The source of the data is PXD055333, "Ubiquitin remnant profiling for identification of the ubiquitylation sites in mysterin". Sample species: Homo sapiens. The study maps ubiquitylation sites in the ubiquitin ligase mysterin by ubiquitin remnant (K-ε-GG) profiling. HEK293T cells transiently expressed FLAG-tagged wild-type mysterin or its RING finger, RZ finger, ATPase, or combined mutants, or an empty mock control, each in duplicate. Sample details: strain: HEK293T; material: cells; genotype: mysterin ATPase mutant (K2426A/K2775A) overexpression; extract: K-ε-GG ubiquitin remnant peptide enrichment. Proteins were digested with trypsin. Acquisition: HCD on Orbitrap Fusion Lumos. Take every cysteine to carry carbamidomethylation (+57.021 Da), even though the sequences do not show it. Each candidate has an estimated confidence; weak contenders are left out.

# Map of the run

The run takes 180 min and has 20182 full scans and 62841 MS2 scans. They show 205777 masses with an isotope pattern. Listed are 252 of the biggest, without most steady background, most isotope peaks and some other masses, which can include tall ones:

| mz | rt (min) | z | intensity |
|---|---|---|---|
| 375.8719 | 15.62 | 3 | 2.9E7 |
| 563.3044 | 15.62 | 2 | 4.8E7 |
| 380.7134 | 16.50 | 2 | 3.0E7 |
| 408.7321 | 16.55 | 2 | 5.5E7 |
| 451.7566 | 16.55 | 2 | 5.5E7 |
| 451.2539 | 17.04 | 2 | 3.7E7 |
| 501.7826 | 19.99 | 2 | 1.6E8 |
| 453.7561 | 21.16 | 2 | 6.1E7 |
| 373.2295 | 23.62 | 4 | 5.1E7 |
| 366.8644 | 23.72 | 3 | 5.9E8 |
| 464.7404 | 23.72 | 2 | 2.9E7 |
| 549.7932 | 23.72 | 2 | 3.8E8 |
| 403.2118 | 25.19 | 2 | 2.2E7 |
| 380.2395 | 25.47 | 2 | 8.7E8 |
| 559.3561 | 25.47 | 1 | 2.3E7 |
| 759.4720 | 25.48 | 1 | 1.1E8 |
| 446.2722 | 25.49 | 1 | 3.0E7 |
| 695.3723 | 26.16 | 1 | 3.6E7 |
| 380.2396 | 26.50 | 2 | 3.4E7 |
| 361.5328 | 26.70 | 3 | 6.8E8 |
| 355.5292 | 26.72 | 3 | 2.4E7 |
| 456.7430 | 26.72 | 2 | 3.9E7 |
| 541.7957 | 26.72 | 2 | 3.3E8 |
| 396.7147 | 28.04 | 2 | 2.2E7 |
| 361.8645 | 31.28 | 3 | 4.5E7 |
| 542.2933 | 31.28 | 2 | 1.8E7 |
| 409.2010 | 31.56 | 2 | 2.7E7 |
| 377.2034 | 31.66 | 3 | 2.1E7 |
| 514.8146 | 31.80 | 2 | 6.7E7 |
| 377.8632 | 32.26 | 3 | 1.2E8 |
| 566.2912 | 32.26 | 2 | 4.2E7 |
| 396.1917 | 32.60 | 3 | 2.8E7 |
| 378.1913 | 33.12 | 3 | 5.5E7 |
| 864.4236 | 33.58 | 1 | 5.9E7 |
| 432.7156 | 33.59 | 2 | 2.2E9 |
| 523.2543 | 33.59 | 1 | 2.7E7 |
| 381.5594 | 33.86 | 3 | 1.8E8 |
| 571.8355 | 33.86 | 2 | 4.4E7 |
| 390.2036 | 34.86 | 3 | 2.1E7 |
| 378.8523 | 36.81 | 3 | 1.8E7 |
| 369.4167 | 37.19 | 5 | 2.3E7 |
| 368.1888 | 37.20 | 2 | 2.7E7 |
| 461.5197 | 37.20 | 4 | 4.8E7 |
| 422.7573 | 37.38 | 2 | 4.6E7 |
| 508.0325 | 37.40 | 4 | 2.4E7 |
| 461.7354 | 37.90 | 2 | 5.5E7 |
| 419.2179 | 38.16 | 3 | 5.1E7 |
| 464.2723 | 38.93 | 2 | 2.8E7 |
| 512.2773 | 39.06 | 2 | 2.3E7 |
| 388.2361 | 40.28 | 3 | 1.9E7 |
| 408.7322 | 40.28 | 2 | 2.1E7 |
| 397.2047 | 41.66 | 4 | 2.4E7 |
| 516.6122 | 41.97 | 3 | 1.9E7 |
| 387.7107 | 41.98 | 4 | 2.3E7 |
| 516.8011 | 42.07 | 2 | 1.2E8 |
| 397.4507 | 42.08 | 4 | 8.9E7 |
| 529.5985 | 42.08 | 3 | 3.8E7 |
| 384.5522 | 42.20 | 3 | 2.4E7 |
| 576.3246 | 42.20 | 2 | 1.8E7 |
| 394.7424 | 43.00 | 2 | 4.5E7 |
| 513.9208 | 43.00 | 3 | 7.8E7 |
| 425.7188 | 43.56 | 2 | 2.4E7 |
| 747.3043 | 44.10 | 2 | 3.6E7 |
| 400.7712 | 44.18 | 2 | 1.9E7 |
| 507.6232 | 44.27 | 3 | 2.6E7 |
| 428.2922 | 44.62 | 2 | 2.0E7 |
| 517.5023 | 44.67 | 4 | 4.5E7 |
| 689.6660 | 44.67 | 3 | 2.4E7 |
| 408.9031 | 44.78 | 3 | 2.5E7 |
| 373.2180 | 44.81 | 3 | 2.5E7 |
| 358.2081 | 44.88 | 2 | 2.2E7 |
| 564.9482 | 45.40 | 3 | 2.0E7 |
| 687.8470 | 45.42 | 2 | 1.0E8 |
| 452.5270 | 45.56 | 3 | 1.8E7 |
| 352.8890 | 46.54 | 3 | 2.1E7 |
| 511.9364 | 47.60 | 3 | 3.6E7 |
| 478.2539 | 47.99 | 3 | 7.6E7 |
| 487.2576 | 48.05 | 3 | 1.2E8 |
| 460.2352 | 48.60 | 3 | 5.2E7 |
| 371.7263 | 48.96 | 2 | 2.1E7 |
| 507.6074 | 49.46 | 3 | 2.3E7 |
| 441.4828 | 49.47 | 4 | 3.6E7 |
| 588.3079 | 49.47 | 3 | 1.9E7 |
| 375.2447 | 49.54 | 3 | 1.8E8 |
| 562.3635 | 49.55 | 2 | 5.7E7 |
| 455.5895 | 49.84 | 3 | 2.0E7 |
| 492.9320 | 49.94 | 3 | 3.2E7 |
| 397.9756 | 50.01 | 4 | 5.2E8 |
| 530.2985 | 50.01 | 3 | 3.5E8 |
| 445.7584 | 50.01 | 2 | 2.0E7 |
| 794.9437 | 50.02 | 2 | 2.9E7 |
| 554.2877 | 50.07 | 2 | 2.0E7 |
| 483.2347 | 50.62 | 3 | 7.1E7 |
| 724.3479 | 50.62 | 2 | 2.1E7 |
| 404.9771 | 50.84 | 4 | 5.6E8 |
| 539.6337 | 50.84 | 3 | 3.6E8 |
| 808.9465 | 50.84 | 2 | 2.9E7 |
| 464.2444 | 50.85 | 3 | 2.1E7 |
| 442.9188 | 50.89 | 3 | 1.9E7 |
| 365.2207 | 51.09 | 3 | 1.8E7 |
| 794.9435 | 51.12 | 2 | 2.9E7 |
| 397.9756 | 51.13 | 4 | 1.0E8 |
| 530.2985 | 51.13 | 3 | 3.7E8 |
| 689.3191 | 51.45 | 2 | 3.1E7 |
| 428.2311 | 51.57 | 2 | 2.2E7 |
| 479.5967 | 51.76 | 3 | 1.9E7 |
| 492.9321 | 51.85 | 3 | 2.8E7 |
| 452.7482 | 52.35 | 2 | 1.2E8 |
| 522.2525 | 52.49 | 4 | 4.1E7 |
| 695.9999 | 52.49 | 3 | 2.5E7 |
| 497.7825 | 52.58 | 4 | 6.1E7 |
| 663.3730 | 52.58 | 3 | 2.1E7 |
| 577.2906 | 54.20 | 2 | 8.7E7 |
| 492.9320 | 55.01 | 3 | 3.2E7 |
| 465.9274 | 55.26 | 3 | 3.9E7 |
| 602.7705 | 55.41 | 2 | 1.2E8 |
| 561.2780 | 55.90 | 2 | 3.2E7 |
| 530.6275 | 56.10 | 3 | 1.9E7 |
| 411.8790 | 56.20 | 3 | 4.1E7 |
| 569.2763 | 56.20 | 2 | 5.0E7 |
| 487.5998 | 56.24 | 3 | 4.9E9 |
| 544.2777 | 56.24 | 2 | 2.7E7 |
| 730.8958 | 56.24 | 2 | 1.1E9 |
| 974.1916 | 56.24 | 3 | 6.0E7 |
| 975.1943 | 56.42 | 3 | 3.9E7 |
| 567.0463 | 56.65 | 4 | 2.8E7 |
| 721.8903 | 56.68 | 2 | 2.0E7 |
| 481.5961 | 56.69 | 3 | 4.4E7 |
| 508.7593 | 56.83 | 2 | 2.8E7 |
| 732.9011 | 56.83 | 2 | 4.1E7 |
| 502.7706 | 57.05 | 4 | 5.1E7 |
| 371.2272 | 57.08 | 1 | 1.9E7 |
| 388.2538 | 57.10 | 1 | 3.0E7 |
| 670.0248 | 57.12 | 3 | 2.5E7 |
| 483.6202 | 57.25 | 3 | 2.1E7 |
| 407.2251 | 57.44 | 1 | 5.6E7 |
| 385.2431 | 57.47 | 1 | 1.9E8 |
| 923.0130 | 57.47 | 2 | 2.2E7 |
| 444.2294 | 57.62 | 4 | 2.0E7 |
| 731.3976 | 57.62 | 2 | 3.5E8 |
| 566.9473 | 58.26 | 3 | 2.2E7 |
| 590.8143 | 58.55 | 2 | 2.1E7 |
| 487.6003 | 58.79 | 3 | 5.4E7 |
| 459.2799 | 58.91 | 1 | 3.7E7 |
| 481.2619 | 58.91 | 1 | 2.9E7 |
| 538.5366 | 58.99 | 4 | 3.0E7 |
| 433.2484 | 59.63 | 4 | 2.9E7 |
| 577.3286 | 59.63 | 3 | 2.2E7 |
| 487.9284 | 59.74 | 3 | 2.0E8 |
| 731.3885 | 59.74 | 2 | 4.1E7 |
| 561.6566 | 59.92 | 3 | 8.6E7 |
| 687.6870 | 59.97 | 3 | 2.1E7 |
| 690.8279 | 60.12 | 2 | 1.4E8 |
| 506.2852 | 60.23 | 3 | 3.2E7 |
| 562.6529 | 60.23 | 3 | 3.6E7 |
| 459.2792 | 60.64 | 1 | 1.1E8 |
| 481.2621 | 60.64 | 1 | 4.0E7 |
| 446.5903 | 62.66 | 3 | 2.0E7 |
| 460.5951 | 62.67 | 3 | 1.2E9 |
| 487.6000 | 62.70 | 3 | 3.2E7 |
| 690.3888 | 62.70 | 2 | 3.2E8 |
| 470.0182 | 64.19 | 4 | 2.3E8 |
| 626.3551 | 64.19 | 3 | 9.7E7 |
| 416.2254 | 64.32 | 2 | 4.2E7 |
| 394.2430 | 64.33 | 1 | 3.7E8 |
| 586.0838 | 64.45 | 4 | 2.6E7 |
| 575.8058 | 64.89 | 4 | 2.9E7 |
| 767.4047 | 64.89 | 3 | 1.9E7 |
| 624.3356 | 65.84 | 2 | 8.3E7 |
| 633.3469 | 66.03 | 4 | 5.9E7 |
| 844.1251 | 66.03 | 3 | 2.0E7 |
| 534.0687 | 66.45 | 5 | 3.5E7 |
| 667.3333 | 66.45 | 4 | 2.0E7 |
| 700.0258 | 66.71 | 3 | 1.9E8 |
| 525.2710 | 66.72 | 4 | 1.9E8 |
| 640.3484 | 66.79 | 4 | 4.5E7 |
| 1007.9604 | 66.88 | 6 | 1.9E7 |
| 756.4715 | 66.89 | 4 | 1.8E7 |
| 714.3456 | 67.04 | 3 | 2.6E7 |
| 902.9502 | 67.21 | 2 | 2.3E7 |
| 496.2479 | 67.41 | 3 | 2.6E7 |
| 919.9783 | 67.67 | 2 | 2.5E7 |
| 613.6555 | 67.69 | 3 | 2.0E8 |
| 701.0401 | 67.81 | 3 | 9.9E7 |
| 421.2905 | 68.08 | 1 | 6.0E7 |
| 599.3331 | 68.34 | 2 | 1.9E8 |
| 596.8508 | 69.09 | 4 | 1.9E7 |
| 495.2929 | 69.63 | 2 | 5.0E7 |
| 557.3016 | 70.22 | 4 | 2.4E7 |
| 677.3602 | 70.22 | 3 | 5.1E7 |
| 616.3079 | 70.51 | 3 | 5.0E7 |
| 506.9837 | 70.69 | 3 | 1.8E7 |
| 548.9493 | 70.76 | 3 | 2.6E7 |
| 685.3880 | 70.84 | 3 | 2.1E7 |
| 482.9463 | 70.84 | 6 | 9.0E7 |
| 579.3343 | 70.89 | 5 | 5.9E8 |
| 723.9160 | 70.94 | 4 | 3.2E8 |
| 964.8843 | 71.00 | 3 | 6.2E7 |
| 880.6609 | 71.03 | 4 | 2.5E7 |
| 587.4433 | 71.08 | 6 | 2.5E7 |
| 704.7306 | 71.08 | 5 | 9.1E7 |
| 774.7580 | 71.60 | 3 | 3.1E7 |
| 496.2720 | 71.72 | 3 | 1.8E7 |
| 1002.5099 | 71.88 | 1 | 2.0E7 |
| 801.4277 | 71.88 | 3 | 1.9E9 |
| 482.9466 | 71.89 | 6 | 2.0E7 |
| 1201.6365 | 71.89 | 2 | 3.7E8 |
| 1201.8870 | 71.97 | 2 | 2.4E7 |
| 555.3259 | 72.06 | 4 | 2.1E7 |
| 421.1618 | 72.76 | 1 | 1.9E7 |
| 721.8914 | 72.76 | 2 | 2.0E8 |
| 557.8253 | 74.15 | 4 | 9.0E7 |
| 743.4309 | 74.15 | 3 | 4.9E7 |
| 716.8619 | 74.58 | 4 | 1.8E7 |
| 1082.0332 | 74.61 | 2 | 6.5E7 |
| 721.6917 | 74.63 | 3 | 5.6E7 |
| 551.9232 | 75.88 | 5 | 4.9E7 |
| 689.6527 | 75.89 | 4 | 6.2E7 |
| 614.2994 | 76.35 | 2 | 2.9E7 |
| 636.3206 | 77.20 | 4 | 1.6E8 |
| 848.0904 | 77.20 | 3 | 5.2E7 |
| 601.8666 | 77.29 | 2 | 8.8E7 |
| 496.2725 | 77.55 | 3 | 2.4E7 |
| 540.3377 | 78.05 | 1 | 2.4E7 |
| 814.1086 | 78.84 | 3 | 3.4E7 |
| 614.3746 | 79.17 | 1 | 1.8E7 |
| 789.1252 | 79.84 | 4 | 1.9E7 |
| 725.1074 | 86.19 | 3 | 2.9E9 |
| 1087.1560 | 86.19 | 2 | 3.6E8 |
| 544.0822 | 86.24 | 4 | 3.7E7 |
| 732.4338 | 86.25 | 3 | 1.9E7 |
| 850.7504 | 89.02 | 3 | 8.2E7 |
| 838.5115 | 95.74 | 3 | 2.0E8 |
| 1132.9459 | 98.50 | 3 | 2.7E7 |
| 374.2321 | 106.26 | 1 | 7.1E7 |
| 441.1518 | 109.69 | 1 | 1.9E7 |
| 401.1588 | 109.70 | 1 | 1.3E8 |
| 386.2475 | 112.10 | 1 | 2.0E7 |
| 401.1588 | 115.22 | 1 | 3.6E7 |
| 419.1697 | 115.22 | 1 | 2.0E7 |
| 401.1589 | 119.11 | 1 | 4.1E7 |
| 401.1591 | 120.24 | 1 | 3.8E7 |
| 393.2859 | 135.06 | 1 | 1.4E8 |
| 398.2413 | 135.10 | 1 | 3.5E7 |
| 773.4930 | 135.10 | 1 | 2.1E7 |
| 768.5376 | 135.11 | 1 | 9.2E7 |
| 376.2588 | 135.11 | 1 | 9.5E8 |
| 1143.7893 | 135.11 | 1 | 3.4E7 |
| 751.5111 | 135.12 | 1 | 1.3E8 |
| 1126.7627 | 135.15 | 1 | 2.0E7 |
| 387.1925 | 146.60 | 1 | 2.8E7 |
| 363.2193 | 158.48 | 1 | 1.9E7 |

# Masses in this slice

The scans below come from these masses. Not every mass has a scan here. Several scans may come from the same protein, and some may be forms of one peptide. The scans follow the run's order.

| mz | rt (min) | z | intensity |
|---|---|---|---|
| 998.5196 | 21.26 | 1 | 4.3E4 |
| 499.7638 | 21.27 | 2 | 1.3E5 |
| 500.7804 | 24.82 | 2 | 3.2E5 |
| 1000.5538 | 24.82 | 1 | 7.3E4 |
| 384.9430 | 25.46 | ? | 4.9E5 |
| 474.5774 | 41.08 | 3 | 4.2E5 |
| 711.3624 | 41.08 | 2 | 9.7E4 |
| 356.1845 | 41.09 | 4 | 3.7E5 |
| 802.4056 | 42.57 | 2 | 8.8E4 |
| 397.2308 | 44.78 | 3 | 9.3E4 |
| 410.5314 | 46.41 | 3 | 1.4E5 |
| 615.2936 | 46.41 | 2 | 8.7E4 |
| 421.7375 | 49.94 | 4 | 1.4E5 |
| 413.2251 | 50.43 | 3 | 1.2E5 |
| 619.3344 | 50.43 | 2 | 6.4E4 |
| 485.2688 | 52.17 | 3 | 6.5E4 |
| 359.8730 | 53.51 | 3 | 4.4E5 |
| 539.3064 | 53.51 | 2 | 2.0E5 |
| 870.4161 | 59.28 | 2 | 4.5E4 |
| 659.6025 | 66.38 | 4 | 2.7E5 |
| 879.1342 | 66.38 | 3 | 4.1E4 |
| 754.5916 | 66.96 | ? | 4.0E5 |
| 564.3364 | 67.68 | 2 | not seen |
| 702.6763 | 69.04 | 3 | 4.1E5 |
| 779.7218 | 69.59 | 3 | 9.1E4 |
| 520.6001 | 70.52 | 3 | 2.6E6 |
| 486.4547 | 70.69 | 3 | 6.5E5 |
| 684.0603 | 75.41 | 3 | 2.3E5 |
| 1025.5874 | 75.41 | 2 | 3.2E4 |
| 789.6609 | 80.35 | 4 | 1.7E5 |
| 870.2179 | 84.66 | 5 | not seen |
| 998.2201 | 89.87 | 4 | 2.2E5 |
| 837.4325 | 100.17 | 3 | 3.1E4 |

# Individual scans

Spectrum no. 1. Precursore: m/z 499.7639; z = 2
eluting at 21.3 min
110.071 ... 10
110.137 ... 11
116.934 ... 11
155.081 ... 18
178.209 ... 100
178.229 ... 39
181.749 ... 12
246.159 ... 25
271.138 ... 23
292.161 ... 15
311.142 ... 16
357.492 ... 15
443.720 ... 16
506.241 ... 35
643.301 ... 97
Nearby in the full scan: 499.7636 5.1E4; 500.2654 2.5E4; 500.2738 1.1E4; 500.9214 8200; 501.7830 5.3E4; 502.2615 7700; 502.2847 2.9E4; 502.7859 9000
Top hit: LK[GG]HMEAR (prob. 0.99)
Source protein: Protein arginine N-methyltransferase 3 (PRMT3, O60678)
Explained peaks: 246.16 (y(2)+), 506.24 (y(4)+), 643.30 (y(5)+), 110.07 (Imm-H)

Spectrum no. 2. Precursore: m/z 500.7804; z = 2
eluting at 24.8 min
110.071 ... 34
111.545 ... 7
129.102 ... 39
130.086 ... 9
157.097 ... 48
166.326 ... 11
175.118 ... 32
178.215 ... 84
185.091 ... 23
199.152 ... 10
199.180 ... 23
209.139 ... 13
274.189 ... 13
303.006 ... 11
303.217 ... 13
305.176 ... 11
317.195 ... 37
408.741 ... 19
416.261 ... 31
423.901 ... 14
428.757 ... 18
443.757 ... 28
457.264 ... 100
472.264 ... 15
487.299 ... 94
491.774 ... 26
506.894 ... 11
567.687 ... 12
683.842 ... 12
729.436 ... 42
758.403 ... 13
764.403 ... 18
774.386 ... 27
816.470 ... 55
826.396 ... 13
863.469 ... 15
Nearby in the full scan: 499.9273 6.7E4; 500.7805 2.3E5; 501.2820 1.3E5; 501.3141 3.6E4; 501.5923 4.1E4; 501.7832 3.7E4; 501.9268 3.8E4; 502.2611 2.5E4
Top hit: SPSK[GG]AVAAR (prob. 0.99)
Source protein: Protein transport protein Sec61 subunit beta (SEC61B, P60468)
Explained peaks: 175.12 (y(1)+), 317.20 (y(3)+), 416.26 (y(4)+), 487.30 (y(5)+), 729.44 (y(6)+), 816.47 (y(7)+), 408.74 (y(7)++), 457.26 (y(8)++), 185.09 (b(2)+), 157.10 (a(2)+), 491.77 (prec-H2O++)

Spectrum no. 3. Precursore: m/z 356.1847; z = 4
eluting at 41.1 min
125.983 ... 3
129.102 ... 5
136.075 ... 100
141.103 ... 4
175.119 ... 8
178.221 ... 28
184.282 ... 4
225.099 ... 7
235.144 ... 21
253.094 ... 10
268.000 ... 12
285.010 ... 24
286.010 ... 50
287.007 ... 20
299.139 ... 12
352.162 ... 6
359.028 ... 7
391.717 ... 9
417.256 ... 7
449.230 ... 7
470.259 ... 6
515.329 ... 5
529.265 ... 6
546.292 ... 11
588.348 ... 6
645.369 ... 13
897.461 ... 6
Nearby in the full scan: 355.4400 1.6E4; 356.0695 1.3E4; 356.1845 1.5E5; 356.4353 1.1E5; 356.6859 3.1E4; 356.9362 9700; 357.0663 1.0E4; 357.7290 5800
Top hit: VYYVDHVEK[GG]R (prob. 0.99)
Source protein: E3 ubiquitin-protein ligase Itchy homolog (ITCH, Q96J02)
Explained peaks: 175.12 (y(1)+), 417.26 (y(2)+), 546.29 (y(3)+), 645.37 (y(4)+), 391.72 (y(5)++), 897.46 (y(6)+), 449.23 (y(6)++), 529.27 (y(3)-NH3+), 235.14 (a(2)+), 225.10 (int(DH-CO)), 253.09 (int(DH)), 352.16 (int(VDH)), 136.08 (Imm-Y)

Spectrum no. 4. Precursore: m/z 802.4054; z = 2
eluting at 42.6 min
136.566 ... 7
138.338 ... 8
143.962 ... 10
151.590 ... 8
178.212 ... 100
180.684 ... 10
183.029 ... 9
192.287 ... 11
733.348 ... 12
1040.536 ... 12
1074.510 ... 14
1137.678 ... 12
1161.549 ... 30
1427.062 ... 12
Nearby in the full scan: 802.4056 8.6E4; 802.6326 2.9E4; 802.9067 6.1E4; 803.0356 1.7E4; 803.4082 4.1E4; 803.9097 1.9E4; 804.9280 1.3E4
Top hit: SLK[GG]STQDEINQAR (prob. 0.60) or anything else (prob. 0.40)
Source protein: Epidermal growth factor receptor substrate 15-like 1 (EPS15L1, Q9UBC2), if the peptide is right
Explained peaks: 1074.51 (y(9)+), 1161.55 (y(10)+)

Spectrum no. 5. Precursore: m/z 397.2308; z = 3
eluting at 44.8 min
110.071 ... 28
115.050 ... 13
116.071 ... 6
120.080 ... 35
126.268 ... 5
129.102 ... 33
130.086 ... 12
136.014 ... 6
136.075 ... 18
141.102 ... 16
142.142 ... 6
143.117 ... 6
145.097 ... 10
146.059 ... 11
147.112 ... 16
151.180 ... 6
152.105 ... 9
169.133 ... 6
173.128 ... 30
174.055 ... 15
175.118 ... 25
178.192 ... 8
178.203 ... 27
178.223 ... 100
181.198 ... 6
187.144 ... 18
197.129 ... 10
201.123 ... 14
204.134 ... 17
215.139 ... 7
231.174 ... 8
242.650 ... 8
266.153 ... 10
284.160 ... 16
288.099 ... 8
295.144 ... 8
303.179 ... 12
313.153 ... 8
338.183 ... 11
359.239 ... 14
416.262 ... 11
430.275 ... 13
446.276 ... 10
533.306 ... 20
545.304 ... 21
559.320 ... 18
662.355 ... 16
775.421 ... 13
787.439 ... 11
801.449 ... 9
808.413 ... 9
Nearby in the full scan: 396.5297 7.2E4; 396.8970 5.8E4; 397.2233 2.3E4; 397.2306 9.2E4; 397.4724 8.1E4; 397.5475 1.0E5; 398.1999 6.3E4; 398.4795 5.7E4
Top hit: LTSLLESK[GG]GK (prob. 0.99)
Source protein: Tetratricopeptide repeat protein 5 (TTC5, Q8N0Z6)
Explained peaks: 147.11 (y(1)+), 204.13 (y(2)+), 446.28 (y(3)+), 533.31 (y(4)+), 662.36 (y(5)+), 775.42 (y(6)+), 215.14 (b(2)+), 129.10 (y(1)-H2O+), 130.09 (y(1)-NH3+), 197.13 (b(2)-H2O+), 284.16 (b(3)-H2O+), 187.14 (a(2)+)

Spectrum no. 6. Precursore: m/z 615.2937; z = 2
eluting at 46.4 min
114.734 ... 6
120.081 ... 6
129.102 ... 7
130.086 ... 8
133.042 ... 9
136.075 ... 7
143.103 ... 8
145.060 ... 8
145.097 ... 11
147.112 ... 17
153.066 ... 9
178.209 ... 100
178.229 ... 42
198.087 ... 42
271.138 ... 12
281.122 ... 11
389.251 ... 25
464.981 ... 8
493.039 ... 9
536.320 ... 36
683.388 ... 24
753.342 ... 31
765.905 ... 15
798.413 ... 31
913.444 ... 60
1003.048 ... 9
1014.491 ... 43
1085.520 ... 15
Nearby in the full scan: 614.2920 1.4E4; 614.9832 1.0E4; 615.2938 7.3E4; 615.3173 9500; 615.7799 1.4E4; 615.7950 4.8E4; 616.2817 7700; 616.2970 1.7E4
Top hit: GSATDDFFK[GG]K (prob. 0.99)
Source protein: Epidermal growth factor receptor substrate 15-like 1 (EPS15L1, Q9UBC2)
Explained peaks: 147.11 (y(1)+), 389.25 (y(2)+), 536.32 (y(3)+), 683.39 (y(4)+), 798.41 (y(5)+), 913.44 (y(6)+), 1014.49 (y(7)+), 1085.52 (y(8)+), 145.06 (b(2)+), 129.10 (y(1)-H2O+), 130.09 (y(1)-NH3+), 198.09 (b(3)-H2O+), 120.08 (Imm-F)

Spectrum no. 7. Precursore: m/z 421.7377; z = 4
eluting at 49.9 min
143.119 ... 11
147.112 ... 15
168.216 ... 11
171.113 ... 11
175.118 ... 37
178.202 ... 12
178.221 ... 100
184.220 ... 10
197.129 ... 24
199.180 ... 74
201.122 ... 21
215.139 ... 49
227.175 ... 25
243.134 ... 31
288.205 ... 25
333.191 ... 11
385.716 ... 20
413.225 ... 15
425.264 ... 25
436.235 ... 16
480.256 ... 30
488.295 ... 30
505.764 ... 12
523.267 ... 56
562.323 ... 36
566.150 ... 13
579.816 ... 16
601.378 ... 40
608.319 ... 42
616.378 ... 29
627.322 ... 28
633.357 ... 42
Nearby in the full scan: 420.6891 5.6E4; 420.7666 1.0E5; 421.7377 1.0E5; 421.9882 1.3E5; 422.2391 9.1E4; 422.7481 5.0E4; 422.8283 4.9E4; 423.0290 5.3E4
Top hit: LLLEGISSTHAHHLR (prob. 0.99)
Source protein: Endophilin-B1 (SH3GLB1, Q9Y371)
Explained peaks: 175.12 (y(1)+), 288.21 (y(2)+), 425.26 (y(3)+), 562.32 (y(4)+), 633.36 (y(5)+), 385.72 (y(6)++), 436.24 (y(7)++), 523.27 (y(9)++), 579.82 (y(10)++), 608.32 (y(11)++), 227.18 (b(2)+), 199.18 (a(2)+), 143.12 (int(GI-CO)), 171.11 (int(GI)), 201.12 (int(IS)), 215.14 (int(LE-CO)), 243.13 (int(LE))

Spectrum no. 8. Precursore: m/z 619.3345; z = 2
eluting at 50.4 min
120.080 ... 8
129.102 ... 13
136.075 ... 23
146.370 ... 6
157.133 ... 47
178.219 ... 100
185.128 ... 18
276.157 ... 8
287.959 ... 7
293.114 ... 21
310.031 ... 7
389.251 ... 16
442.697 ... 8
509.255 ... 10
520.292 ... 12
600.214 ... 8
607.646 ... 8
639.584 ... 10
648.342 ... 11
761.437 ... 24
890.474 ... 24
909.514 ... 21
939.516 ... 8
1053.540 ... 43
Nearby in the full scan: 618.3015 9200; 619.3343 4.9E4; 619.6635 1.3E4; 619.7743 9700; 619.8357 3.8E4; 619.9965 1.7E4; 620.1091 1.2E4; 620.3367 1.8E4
Top hit: AIYELQMK[GG]K (prob. 0.98)
Source protein: Zinc finger ZZ-type and EF-hand domain-containing protein 1 (ZZEF1, O43149)
Explained peaks: 389.25 (y(2)+), 520.29 (y(3)+), 648.34 (y(4)+), 761.44 (y(5)+), 890.47 (y(6)+), 1053.54 (y(7)+), 185.13 (b(2)+), 129.10 (y(1)-H2O+), 157.13 (a(2)+), 293.11 (int(YE)), 136.08 (Imm-Y)

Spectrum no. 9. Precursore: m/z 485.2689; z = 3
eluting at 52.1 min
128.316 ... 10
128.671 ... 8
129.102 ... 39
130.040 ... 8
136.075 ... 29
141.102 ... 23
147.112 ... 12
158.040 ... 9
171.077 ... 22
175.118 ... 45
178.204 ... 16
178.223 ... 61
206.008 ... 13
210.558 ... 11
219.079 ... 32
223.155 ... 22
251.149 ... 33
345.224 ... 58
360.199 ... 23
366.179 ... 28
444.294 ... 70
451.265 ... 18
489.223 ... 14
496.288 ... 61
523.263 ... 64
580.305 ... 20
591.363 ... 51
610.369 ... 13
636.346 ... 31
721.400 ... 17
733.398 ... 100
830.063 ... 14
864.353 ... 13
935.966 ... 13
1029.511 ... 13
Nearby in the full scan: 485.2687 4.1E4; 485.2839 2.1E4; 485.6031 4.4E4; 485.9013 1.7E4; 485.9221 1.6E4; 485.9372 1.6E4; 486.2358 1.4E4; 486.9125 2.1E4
Top hit: HIDLK[GG]PLYANR (prob. 0.99)
Source protein: Transmembrane protein 255A (TMEM255A, Q5JRV8)
Explained peaks: 175.12 (y(1)+), 360.20 (y(3)+), 523.26 (y(4)+), 636.35 (y(5)+), 733.40 (y(6)+), 251.15 (b(2)+), 366.18 (b(3)+), 721.40 (b(5)+), 223.16 (a(2)+), 136.08 (Imm-Y)

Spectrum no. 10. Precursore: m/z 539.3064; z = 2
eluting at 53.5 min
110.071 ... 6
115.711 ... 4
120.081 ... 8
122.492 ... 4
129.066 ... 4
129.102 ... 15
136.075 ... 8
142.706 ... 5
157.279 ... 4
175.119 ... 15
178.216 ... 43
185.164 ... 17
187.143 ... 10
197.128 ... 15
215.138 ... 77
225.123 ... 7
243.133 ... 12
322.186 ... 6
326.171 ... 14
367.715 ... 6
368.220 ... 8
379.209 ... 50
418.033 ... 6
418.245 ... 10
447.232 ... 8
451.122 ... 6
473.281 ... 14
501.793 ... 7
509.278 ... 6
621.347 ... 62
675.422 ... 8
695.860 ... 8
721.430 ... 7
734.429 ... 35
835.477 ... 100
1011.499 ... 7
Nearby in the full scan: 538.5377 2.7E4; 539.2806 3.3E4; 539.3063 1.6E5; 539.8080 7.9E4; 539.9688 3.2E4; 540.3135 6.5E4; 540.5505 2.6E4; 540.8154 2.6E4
Top hit: EITLK[GG]GFR (prob. 0.99)
Source protein: Nucleolar RNA helicase 2 (DDX21, Q9NR30) (or a close relative)
Explained peaks: 175.12 (y(1)+), 322.19 (y(2)+), 379.21 (y(3)+), 621.35 (y(4)+), 734.43 (y(5)+), 367.72 (y(5)++), 835.48 (y(6)+), 418.25 (y(6)++), 243.13 (b(2)+), 225.12 (b(2)-H2O+), 326.17 (b(3)-H2O+), 215.14 (a(2)+), 447.23 (int(K[GG]GF)), 120.08 (Imm-F)

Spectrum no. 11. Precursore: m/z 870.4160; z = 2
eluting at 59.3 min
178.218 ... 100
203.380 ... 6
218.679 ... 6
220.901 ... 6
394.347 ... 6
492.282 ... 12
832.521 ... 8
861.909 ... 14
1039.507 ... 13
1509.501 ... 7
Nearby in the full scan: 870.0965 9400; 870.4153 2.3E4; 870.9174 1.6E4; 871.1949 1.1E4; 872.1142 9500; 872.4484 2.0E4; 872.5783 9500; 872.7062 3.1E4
Top hit: QTK[GG]NDPFTSDPFTK (prob. 0.60) or anything else (prob. 0.40)
Source protein: Epidermal growth factor receptor substrate 15-like 1 (EPS15L1, Q9UBC2), if the peptide is right
Explained peaks: 492.28 (y(4)+), 1039.51 (y(9)+), 861.91 (prec-NH3++)

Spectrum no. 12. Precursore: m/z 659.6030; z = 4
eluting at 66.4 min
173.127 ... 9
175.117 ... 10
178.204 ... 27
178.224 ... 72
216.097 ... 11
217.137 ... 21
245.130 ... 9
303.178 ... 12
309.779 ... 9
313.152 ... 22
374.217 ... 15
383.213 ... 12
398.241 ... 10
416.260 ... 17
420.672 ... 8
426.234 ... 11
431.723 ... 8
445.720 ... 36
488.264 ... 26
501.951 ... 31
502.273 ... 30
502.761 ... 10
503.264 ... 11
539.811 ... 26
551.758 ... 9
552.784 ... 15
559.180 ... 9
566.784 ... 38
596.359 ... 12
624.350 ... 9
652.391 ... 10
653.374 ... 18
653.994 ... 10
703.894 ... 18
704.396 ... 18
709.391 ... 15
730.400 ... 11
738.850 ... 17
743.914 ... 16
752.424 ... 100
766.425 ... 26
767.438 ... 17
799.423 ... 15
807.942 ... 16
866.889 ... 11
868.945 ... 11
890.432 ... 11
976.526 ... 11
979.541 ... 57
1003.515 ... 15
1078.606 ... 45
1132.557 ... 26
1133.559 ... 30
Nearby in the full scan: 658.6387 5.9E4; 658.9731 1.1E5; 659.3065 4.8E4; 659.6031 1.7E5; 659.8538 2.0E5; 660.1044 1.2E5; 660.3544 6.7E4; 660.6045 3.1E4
Top hit: SK[GG]RPFCIEPTNIVNVNHVIQR (prob. 0.99)
Source protein: Neutral amino acid transporter 9 (SLC38A9, Q8NBW4)
Explained peaks: 175.12 (y(1)+), 303.18 (y(2)+), 416.26 (y(3)+), 652.39 (y(5)+), 766.43 (y(6)+), 979.54 (y(8)+), 1078.61 (y(9)+), 539.81 (y(9)++), 596.36 (y(10)++), 653.37 (y(11)++), 703.89 (y(12)++), 752.42 (y(13)++), 501.95 (y(13)+++), 730.40 (b(5)+), 890.43 (b(6)+), 445.72 (b(6)++), 1003.52 (b(7)+), 1132.56 (b(8)+), 566.78 (b(8)++), 743.91 (y(13)-NH3++), 807.94 (y(14)-H2O++), 313.15 (b(2)-NH3+), 216.10 (int(TN)), 245.13 (int(PF)), 426.23 (int(PTNI)), 704.40 (y(12)++ M+1), 1133.56 (b(8)+ M+1)

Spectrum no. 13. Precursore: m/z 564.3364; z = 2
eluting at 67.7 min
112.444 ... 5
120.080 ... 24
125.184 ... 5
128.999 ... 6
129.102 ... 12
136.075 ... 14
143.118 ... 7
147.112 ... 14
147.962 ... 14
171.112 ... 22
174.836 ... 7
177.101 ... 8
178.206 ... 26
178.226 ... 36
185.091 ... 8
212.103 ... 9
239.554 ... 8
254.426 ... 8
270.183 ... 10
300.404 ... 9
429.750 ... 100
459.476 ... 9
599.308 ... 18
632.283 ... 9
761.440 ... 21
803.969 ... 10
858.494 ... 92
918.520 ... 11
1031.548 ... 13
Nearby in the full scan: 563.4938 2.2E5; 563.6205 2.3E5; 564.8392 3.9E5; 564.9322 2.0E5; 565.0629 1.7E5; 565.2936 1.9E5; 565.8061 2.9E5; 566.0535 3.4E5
Top hit: IGVPSATEIIK (prob. 0.75) or anything else (prob. 0.25)
Source protein: Nucleolar RNA helicase 2 (DDX21, Q9NR30), if the peptide is right
Explained peaks: 147.11 (y(1)+), 761.44 (y(7)+), 858.49 (y(8)+), 429.75 (y(8)++), 171.11 (b(2)+), 270.18 (b(3)+), 129.10 (y(1)-H2O+), 143.12 (a(2)+), 185.09 (int(PS))

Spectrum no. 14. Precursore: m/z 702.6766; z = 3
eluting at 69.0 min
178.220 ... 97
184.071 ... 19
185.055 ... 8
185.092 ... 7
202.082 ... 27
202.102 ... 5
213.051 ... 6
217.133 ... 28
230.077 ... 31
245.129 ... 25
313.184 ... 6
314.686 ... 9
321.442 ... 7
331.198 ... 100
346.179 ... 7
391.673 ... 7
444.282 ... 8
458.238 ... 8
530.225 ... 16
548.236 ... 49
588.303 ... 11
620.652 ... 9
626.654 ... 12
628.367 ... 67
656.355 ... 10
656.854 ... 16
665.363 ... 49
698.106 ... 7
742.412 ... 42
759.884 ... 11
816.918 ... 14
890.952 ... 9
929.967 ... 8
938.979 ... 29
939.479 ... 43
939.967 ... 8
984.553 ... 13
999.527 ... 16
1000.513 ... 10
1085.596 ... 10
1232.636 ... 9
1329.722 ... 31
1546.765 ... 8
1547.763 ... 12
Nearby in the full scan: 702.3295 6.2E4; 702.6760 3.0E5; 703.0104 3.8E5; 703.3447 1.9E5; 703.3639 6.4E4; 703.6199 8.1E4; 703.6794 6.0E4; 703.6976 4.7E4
Top hit: NDPFTSDPFTK[GG]NPSLPSK (prob. 0.99)
Source protein: Epidermal growth factor receptor substrate 15-like 1 (EPS15L1, Q9UBC2)
Explained peaks: 331.20 (y(3)+), 444.28 (y(4)+), 628.37 (y(6)+), 314.69 (y(6)++), 742.41 (y(7)+), 984.55 (y(8)+), 1085.60 (y(9)+), 1329.72 (y(11)+), 665.36 (y(11)++), 816.92 (y(14)++), 938.98 (y(16)++), 230.08 (b(2)+), 313.18 (y(3)-H2O+), 656.36 (y(11)-H2O++), 656.85 (y(11)-NH3++), 929.97 (y(16)-H2O++), 213.05 (b(2)-NH3+), 202.08 (a(2)+), 185.09 (int(PS)), 217.13 (int(PF-CO)), 245.13 (int(PF)), 346.18 (int(PFT)), 458.24 (int(TK[GG]N)), 548.24 (int(PFTSD)), 939.48 (y(16)++ M+1)

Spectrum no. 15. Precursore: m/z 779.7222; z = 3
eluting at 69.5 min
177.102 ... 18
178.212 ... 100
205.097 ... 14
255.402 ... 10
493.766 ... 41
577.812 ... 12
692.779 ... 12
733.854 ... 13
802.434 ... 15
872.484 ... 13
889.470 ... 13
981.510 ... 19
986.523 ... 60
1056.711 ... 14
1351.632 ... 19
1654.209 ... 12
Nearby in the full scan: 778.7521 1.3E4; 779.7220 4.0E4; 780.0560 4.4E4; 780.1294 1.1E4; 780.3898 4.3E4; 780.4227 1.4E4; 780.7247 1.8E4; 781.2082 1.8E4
Top hit: GFGDPFSGKDPFVPSSAAK[GG]PSK (prob. 0.55) or anything else (prob. 0.45)
Source protein: Epidermal growth factor receptor substrate 15-like 1 (EPS15L1, Q9UBC2), if the peptide is right
Explained peaks: 802.43 (y(7)+), 889.47 (y(8)+), 986.52 (y(9)+), 493.77 (y(9)++), 205.10 (b(2)+), 1351.63 (b(13)+), 177.10 (a(2)+)

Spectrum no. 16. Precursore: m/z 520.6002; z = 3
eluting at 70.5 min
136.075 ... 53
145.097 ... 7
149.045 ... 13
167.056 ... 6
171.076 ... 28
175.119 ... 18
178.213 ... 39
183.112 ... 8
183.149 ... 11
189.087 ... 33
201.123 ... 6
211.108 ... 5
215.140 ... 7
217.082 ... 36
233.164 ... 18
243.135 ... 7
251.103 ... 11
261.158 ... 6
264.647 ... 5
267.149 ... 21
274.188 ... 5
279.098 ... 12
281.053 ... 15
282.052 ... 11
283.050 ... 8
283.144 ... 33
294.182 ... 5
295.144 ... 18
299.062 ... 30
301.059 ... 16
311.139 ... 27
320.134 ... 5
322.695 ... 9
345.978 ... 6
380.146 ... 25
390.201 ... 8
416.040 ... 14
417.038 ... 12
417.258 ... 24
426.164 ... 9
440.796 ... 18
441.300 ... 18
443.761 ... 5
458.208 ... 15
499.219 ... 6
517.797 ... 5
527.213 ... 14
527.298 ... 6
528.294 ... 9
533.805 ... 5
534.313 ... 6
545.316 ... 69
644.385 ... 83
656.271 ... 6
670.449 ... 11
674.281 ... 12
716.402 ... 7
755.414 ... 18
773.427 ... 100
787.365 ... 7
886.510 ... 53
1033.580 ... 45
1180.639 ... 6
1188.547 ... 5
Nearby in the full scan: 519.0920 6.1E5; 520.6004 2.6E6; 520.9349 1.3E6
Top hit: TDYFFLEVQK[GG]R (prob. 0.99)
Source protein: Zinc finger ZZ-type and EF-hand domain-containing protein 1 (ZZEF1, O43149)
Explained peaks: 175.12 (y(1)+), 417.26 (y(2)+), 545.32 (y(3)+), 644.39 (y(4)+), 322.70 (y(4)++), 773.43 (y(5)+), 886.51 (y(6)+), 443.76 (y(6)++), 1033.58 (y(7)+), 1180.64 (y(8)+), 217.08 (b(2)+), 380.15 (b(3)+), 527.21 (b(4)+), 674.28 (b(5)+), 787.37 (b(6)+), 528.29 (y(3)-NH3+), 264.65 (y(3)-NH3++), 755.41 (y(5)-H2O+), 656.27 (b(5)-H2O+), 189.09 (a(2)+), 499.22 (a(4)+), 215.14 (int(LE-CO)), 233.16 (int(FL-CO)), 243.14 (int(LE)), 251.10 (int(DY-CO)), 261.16 (int(FL)), 267.15 (int(FF-CO)), 279.10 (int(DY)), 283.14 (int(YF-CO)), 295.14 (int(FF)), 311.14 (int(YF)), 390.20 (int(FLE)), 426.16 (int(DYF)), 458.21 (int(YFF)), 136.08 (Imm-Y)

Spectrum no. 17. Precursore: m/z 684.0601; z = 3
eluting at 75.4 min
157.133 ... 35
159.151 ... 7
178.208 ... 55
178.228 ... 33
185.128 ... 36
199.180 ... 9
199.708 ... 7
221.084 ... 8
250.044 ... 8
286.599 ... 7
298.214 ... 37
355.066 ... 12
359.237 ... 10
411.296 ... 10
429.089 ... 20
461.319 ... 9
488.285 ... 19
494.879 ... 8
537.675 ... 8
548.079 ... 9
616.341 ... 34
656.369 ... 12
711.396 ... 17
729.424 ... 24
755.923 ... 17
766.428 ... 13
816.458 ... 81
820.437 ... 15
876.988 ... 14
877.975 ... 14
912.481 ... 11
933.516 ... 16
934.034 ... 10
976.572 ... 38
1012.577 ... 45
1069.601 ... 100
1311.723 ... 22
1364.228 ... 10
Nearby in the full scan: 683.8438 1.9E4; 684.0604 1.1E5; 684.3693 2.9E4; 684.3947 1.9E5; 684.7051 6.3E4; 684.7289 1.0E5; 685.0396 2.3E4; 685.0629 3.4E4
Top hit: ALLLEAQK[GG]GPVSLQEAIR (prob. 0.99)
Source protein: Mitochondrial potassium channel (CCDC51, Q96ER9)
Explained peaks: 359.24 (y(3)+), 488.29 (y(4)+), 616.34 (y(5)+), 729.42 (y(6)+), 816.46 (y(7)+), 1012.58 (y(9)+), 1069.60 (y(10)+), 1311.72 (y(11)+), 656.37 (y(11)++), 755.92 (y(13)++), 820.44 (y(14)++), 876.99 (y(15)++), 933.52 (y(16)++), 185.13 (b(2)+), 298.21 (b(3)+), 411.30 (b(4)+), 711.40 (y(12)-H2O++), 157.13 (a(2)+)

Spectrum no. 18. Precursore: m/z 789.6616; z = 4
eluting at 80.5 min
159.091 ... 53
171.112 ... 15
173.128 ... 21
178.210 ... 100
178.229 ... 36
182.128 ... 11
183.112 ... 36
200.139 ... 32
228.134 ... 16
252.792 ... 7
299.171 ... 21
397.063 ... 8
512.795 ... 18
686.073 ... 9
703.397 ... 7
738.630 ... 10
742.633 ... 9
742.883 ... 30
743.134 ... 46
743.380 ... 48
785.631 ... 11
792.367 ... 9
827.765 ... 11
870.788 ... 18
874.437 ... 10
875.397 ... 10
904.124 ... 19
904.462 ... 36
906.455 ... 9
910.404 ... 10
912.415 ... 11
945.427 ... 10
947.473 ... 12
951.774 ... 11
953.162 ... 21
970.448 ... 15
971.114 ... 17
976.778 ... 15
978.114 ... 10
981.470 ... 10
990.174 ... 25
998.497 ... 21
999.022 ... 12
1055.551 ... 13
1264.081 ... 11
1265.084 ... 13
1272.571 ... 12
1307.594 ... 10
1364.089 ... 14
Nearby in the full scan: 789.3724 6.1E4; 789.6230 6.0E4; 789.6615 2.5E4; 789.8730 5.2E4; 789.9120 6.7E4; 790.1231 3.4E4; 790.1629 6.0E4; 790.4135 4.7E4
Top hit: AVQFTEEKLGQAEK[GG]TELDAHLENLLSK (prob. 0.45) or AVQFTEEK[GG]LGQAEKTELDAHLENLLSK (prob. 0.10) or anything else (prob. 0.45)
Same sequence; the site is what is uncertain.
Source protein: Endophilin-B1 (SH3GLB1, Q9Y371), if the peptide is right
Explained peaks, taking the likeliest candidate: 703.40 (y(6)+), 512.80 (y(9)++), 1055.55 (y(18)++), 904.12 (y(23)+++), 953.16 (y(24)+++), 171.11 (b(2)+), 299.17 (b(3)+), 904.46 (y(23)+++ M+1)

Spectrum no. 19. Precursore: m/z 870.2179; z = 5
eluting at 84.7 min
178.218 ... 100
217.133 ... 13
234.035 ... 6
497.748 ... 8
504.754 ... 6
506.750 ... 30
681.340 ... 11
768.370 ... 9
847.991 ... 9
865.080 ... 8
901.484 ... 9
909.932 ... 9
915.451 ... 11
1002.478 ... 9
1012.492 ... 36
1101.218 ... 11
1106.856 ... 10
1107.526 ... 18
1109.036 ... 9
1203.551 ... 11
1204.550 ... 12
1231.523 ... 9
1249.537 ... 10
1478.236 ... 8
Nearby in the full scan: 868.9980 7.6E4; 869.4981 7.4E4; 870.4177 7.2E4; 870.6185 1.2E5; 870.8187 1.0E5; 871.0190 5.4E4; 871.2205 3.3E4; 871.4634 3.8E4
Top hit: QTKNDPFTSDPFTKNPSLPSK[GG]LDPFESSDPFSSSSVSSK (prob. 0.25) or QTK[GG]NDPFTSDPFTKNPSLPSKLDPFESSDPFSSSSVSSK (prob. 0.20) or QTKNDPFTSDPFTK[GG]NPSLPSKLDPFESSDPFSSSSVSSK (prob. 0.10) or anything else (prob. 0.45)
Same sequence; the site is what is uncertain.
Source protein: Epidermal growth factor receptor substrate 15-like 1 (EPS15L1, Q9UBC2), if the peptide is right
Explained peaks, taking the likeliest candidate: 681.34 (y(7)+), 768.37 (y(8)+), 1012.49 (y(10)+), 506.75 (y(10)++), 909.93 (b(16)++), 497.75 (y(10)-H2O++)

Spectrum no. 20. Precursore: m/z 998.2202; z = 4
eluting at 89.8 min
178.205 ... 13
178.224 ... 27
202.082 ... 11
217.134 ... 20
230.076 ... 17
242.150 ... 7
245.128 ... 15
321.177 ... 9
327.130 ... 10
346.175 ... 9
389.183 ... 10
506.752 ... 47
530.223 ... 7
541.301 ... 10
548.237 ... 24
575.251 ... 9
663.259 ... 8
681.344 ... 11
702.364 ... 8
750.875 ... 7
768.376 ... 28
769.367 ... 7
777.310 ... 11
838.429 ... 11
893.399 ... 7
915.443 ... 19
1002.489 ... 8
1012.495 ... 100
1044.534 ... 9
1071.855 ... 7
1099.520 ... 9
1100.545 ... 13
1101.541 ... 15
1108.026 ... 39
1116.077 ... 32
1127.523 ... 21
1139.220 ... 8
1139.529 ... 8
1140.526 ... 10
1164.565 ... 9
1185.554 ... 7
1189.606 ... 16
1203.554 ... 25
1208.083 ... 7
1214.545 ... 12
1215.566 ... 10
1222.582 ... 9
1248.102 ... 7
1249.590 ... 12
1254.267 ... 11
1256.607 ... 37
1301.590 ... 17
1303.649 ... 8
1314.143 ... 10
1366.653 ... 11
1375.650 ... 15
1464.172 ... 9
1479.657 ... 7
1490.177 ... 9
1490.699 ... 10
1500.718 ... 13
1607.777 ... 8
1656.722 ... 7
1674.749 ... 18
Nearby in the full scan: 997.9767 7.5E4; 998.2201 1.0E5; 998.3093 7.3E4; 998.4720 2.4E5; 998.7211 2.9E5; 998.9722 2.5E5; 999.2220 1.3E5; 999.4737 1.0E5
Top hit: NDPFTSDPFTK[GG]NPSLPSKLDPFESSDPFSSSSVSSK (prob. 0.90)
Source protein: Epidermal growth factor receptor substrate 15-like 1 (EPS15L1, Q9UBC2)
Explained peaks: 321.18 (y(3)+), 681.34 (y(7)+), 768.38 (y(8)+), 915.44 (y(9)+), 1012.50 (y(10)+), 506.75 (y(10)++), 1127.52 (y(11)+), 1214.55 (y(12)+), 1301.59 (y(13)+), 1674.75 (y(16)+), 1108.03 (y(21)++), 1164.57 (y(22)++), 1208.08 (y(23)++), 1256.61 (y(24)++), 1071.86 (y(29)+++), 1139.22 (y(31)+++), 1254.27 (y(34)+++), 230.08 (b(2)+), 327.13 (b(3)+), 575.25 (b(5)+), 777.31 (b(7)+), 1656.72 (y(16)-H2O+), 1099.52 (y(21)-NH3++), 1248.10 (y(24)-NH3++), 202.08 (a(2)+), 217.13 (int(PF-CO)), 245.13 (int(PF)), 346.18 (int(PFT)), 541.30 (int(PSKLD)), 548.24 (int(PFTSD)), 663.26 (int(PFESSD))

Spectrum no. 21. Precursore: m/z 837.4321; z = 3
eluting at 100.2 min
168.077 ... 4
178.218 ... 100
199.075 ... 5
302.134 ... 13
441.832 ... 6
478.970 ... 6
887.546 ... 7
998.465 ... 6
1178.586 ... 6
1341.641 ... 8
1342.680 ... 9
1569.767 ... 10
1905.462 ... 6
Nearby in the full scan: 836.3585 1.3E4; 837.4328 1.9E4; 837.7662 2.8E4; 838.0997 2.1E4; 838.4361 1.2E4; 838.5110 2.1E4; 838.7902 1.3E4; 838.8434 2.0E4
Top hit: SDVLLGTAALDIYETLK[GG]SNNMK (prob. 0.55) or anything else (prob. 0.45)
Source protein: E3 ubiquitin-protein ligase Itchy homolog (ITCH, Q96J02), if the peptide is right
Explained peaks: 1178.59 (y(9)+), 1341.64 (y(10)+), 1569.77 (y(12)+), 302.13 (b(3)+)

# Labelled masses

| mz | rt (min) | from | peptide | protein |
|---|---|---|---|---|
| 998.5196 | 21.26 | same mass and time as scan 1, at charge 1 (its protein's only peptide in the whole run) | LK[GG]HMEAR | PRMT3 (rests on one peptide) |
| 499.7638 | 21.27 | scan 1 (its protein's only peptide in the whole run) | LK[GG]HMEAR | PRMT3 (rests on one peptide) |
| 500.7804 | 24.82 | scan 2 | SPSK[GG]AVAAR | SEC61B |
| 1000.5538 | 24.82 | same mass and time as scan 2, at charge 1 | SPSK[GG]AVAAR | SEC61B |
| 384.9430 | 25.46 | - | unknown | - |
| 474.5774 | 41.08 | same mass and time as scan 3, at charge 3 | VYYVDHVEK[GG]R | ITCH |
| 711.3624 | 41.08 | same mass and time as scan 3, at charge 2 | VYYVDHVEK[GG]R | ITCH |
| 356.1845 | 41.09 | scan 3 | VYYVDHVEK[GG]R | ITCH |
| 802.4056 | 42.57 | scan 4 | SLK[GG]STQDEINQAR (uncertain) | EPS15L1, if the peptide is right |
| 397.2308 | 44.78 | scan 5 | LTSLLESK[GG]GK | TTC5 |
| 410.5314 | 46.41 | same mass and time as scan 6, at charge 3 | GSATDDFFK[GG]K | EPS15L1 |
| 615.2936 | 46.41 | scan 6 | GSATDDFFK[GG]K | EPS15L1 |
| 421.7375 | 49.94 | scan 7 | LLLEGISSTHAHHLR | SH3GLB1 |
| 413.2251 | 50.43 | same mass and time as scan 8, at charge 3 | AIYELQMK[GG]K | ZZEF1 |
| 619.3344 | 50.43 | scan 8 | AIYELQMK[GG]K | ZZEF1 |
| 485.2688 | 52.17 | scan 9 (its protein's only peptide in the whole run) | HIDLK[GG]PLYANR | TMEM255A (rests on one peptide) |
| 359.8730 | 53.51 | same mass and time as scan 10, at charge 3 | EITLK[GG]GFR | DDX21 (or a close relative) |
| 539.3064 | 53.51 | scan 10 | EITLK[GG]GFR | DDX21 (or a close relative) |
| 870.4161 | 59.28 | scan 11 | QTK[GG]NDPFTSDPFTK (uncertain) | EPS15L1, if the peptide is right |
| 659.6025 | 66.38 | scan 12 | SK[GG]RPFCIEPTNIVNVNHVIQR | SLC38A9 |
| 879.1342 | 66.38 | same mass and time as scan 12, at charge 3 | SK[GG]RPFCIEPTNIVNVNHVIQR | SLC38A9 |
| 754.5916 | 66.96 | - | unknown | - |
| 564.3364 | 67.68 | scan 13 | IGVPSATEIIK (uncertain) | DDX21, if the peptide is right |
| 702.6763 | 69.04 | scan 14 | NDPFTSDPFTK[GG]NPSLPSK | EPS15L1 |
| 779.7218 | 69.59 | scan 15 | GFGDPFSGKDPFVPSSAAK[GG]PSK (uncertain) | EPS15L1, if the peptide is right |
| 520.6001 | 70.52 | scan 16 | TDYFFLEVQK[GG]R | ZZEF1 |
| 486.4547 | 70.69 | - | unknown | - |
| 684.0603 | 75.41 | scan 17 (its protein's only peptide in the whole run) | ALLLEAQK[GG]GPVSLQEAIR | CCDC51 (rests on one peptide) |
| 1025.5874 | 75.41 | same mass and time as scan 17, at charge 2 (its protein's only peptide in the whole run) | ALLLEAQK[GG]GPVSLQEAIR | CCDC51 (rests on one peptide) |
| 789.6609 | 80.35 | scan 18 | AVQFTEEKLGQAEK[GG]TELDAHLENLLSK (only a guess) | SH3GLB1, if the peptide is right |
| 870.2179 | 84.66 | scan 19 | QTKNDPFTSDPFTKNPSLPSK[GG]LDPFESSDPFSSSSVSSK (only a guess) | EPS15L1, if the peptide is right |
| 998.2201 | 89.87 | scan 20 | NDPFTSDPFTK[GG]NPSLPSKLDPFESSDPFSSSSVSSK | EPS15L1 |
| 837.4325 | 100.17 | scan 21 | SDVLLGTAALDIYETLK[GG]SNNMK (uncertain) | ITCH, if the peptide is right |

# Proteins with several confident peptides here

- Scans 6, 14 and 20: 3 peptides of Epidermal growth factor receptor substrate 15-like 1 (EPS15L1, Q9UBC2). These scans cover residues 671-680 and 684-719 of its 864 residues. Scans 4, 11, 15 and 19 may belong here too.
- Scans 8 and 16: 2 peptides of Zinc finger ZZ-type and EF-hand domain-containing protein 1 (ZZEF1, O43149). These scans cover residues 2483-2502 of its 2961 residues.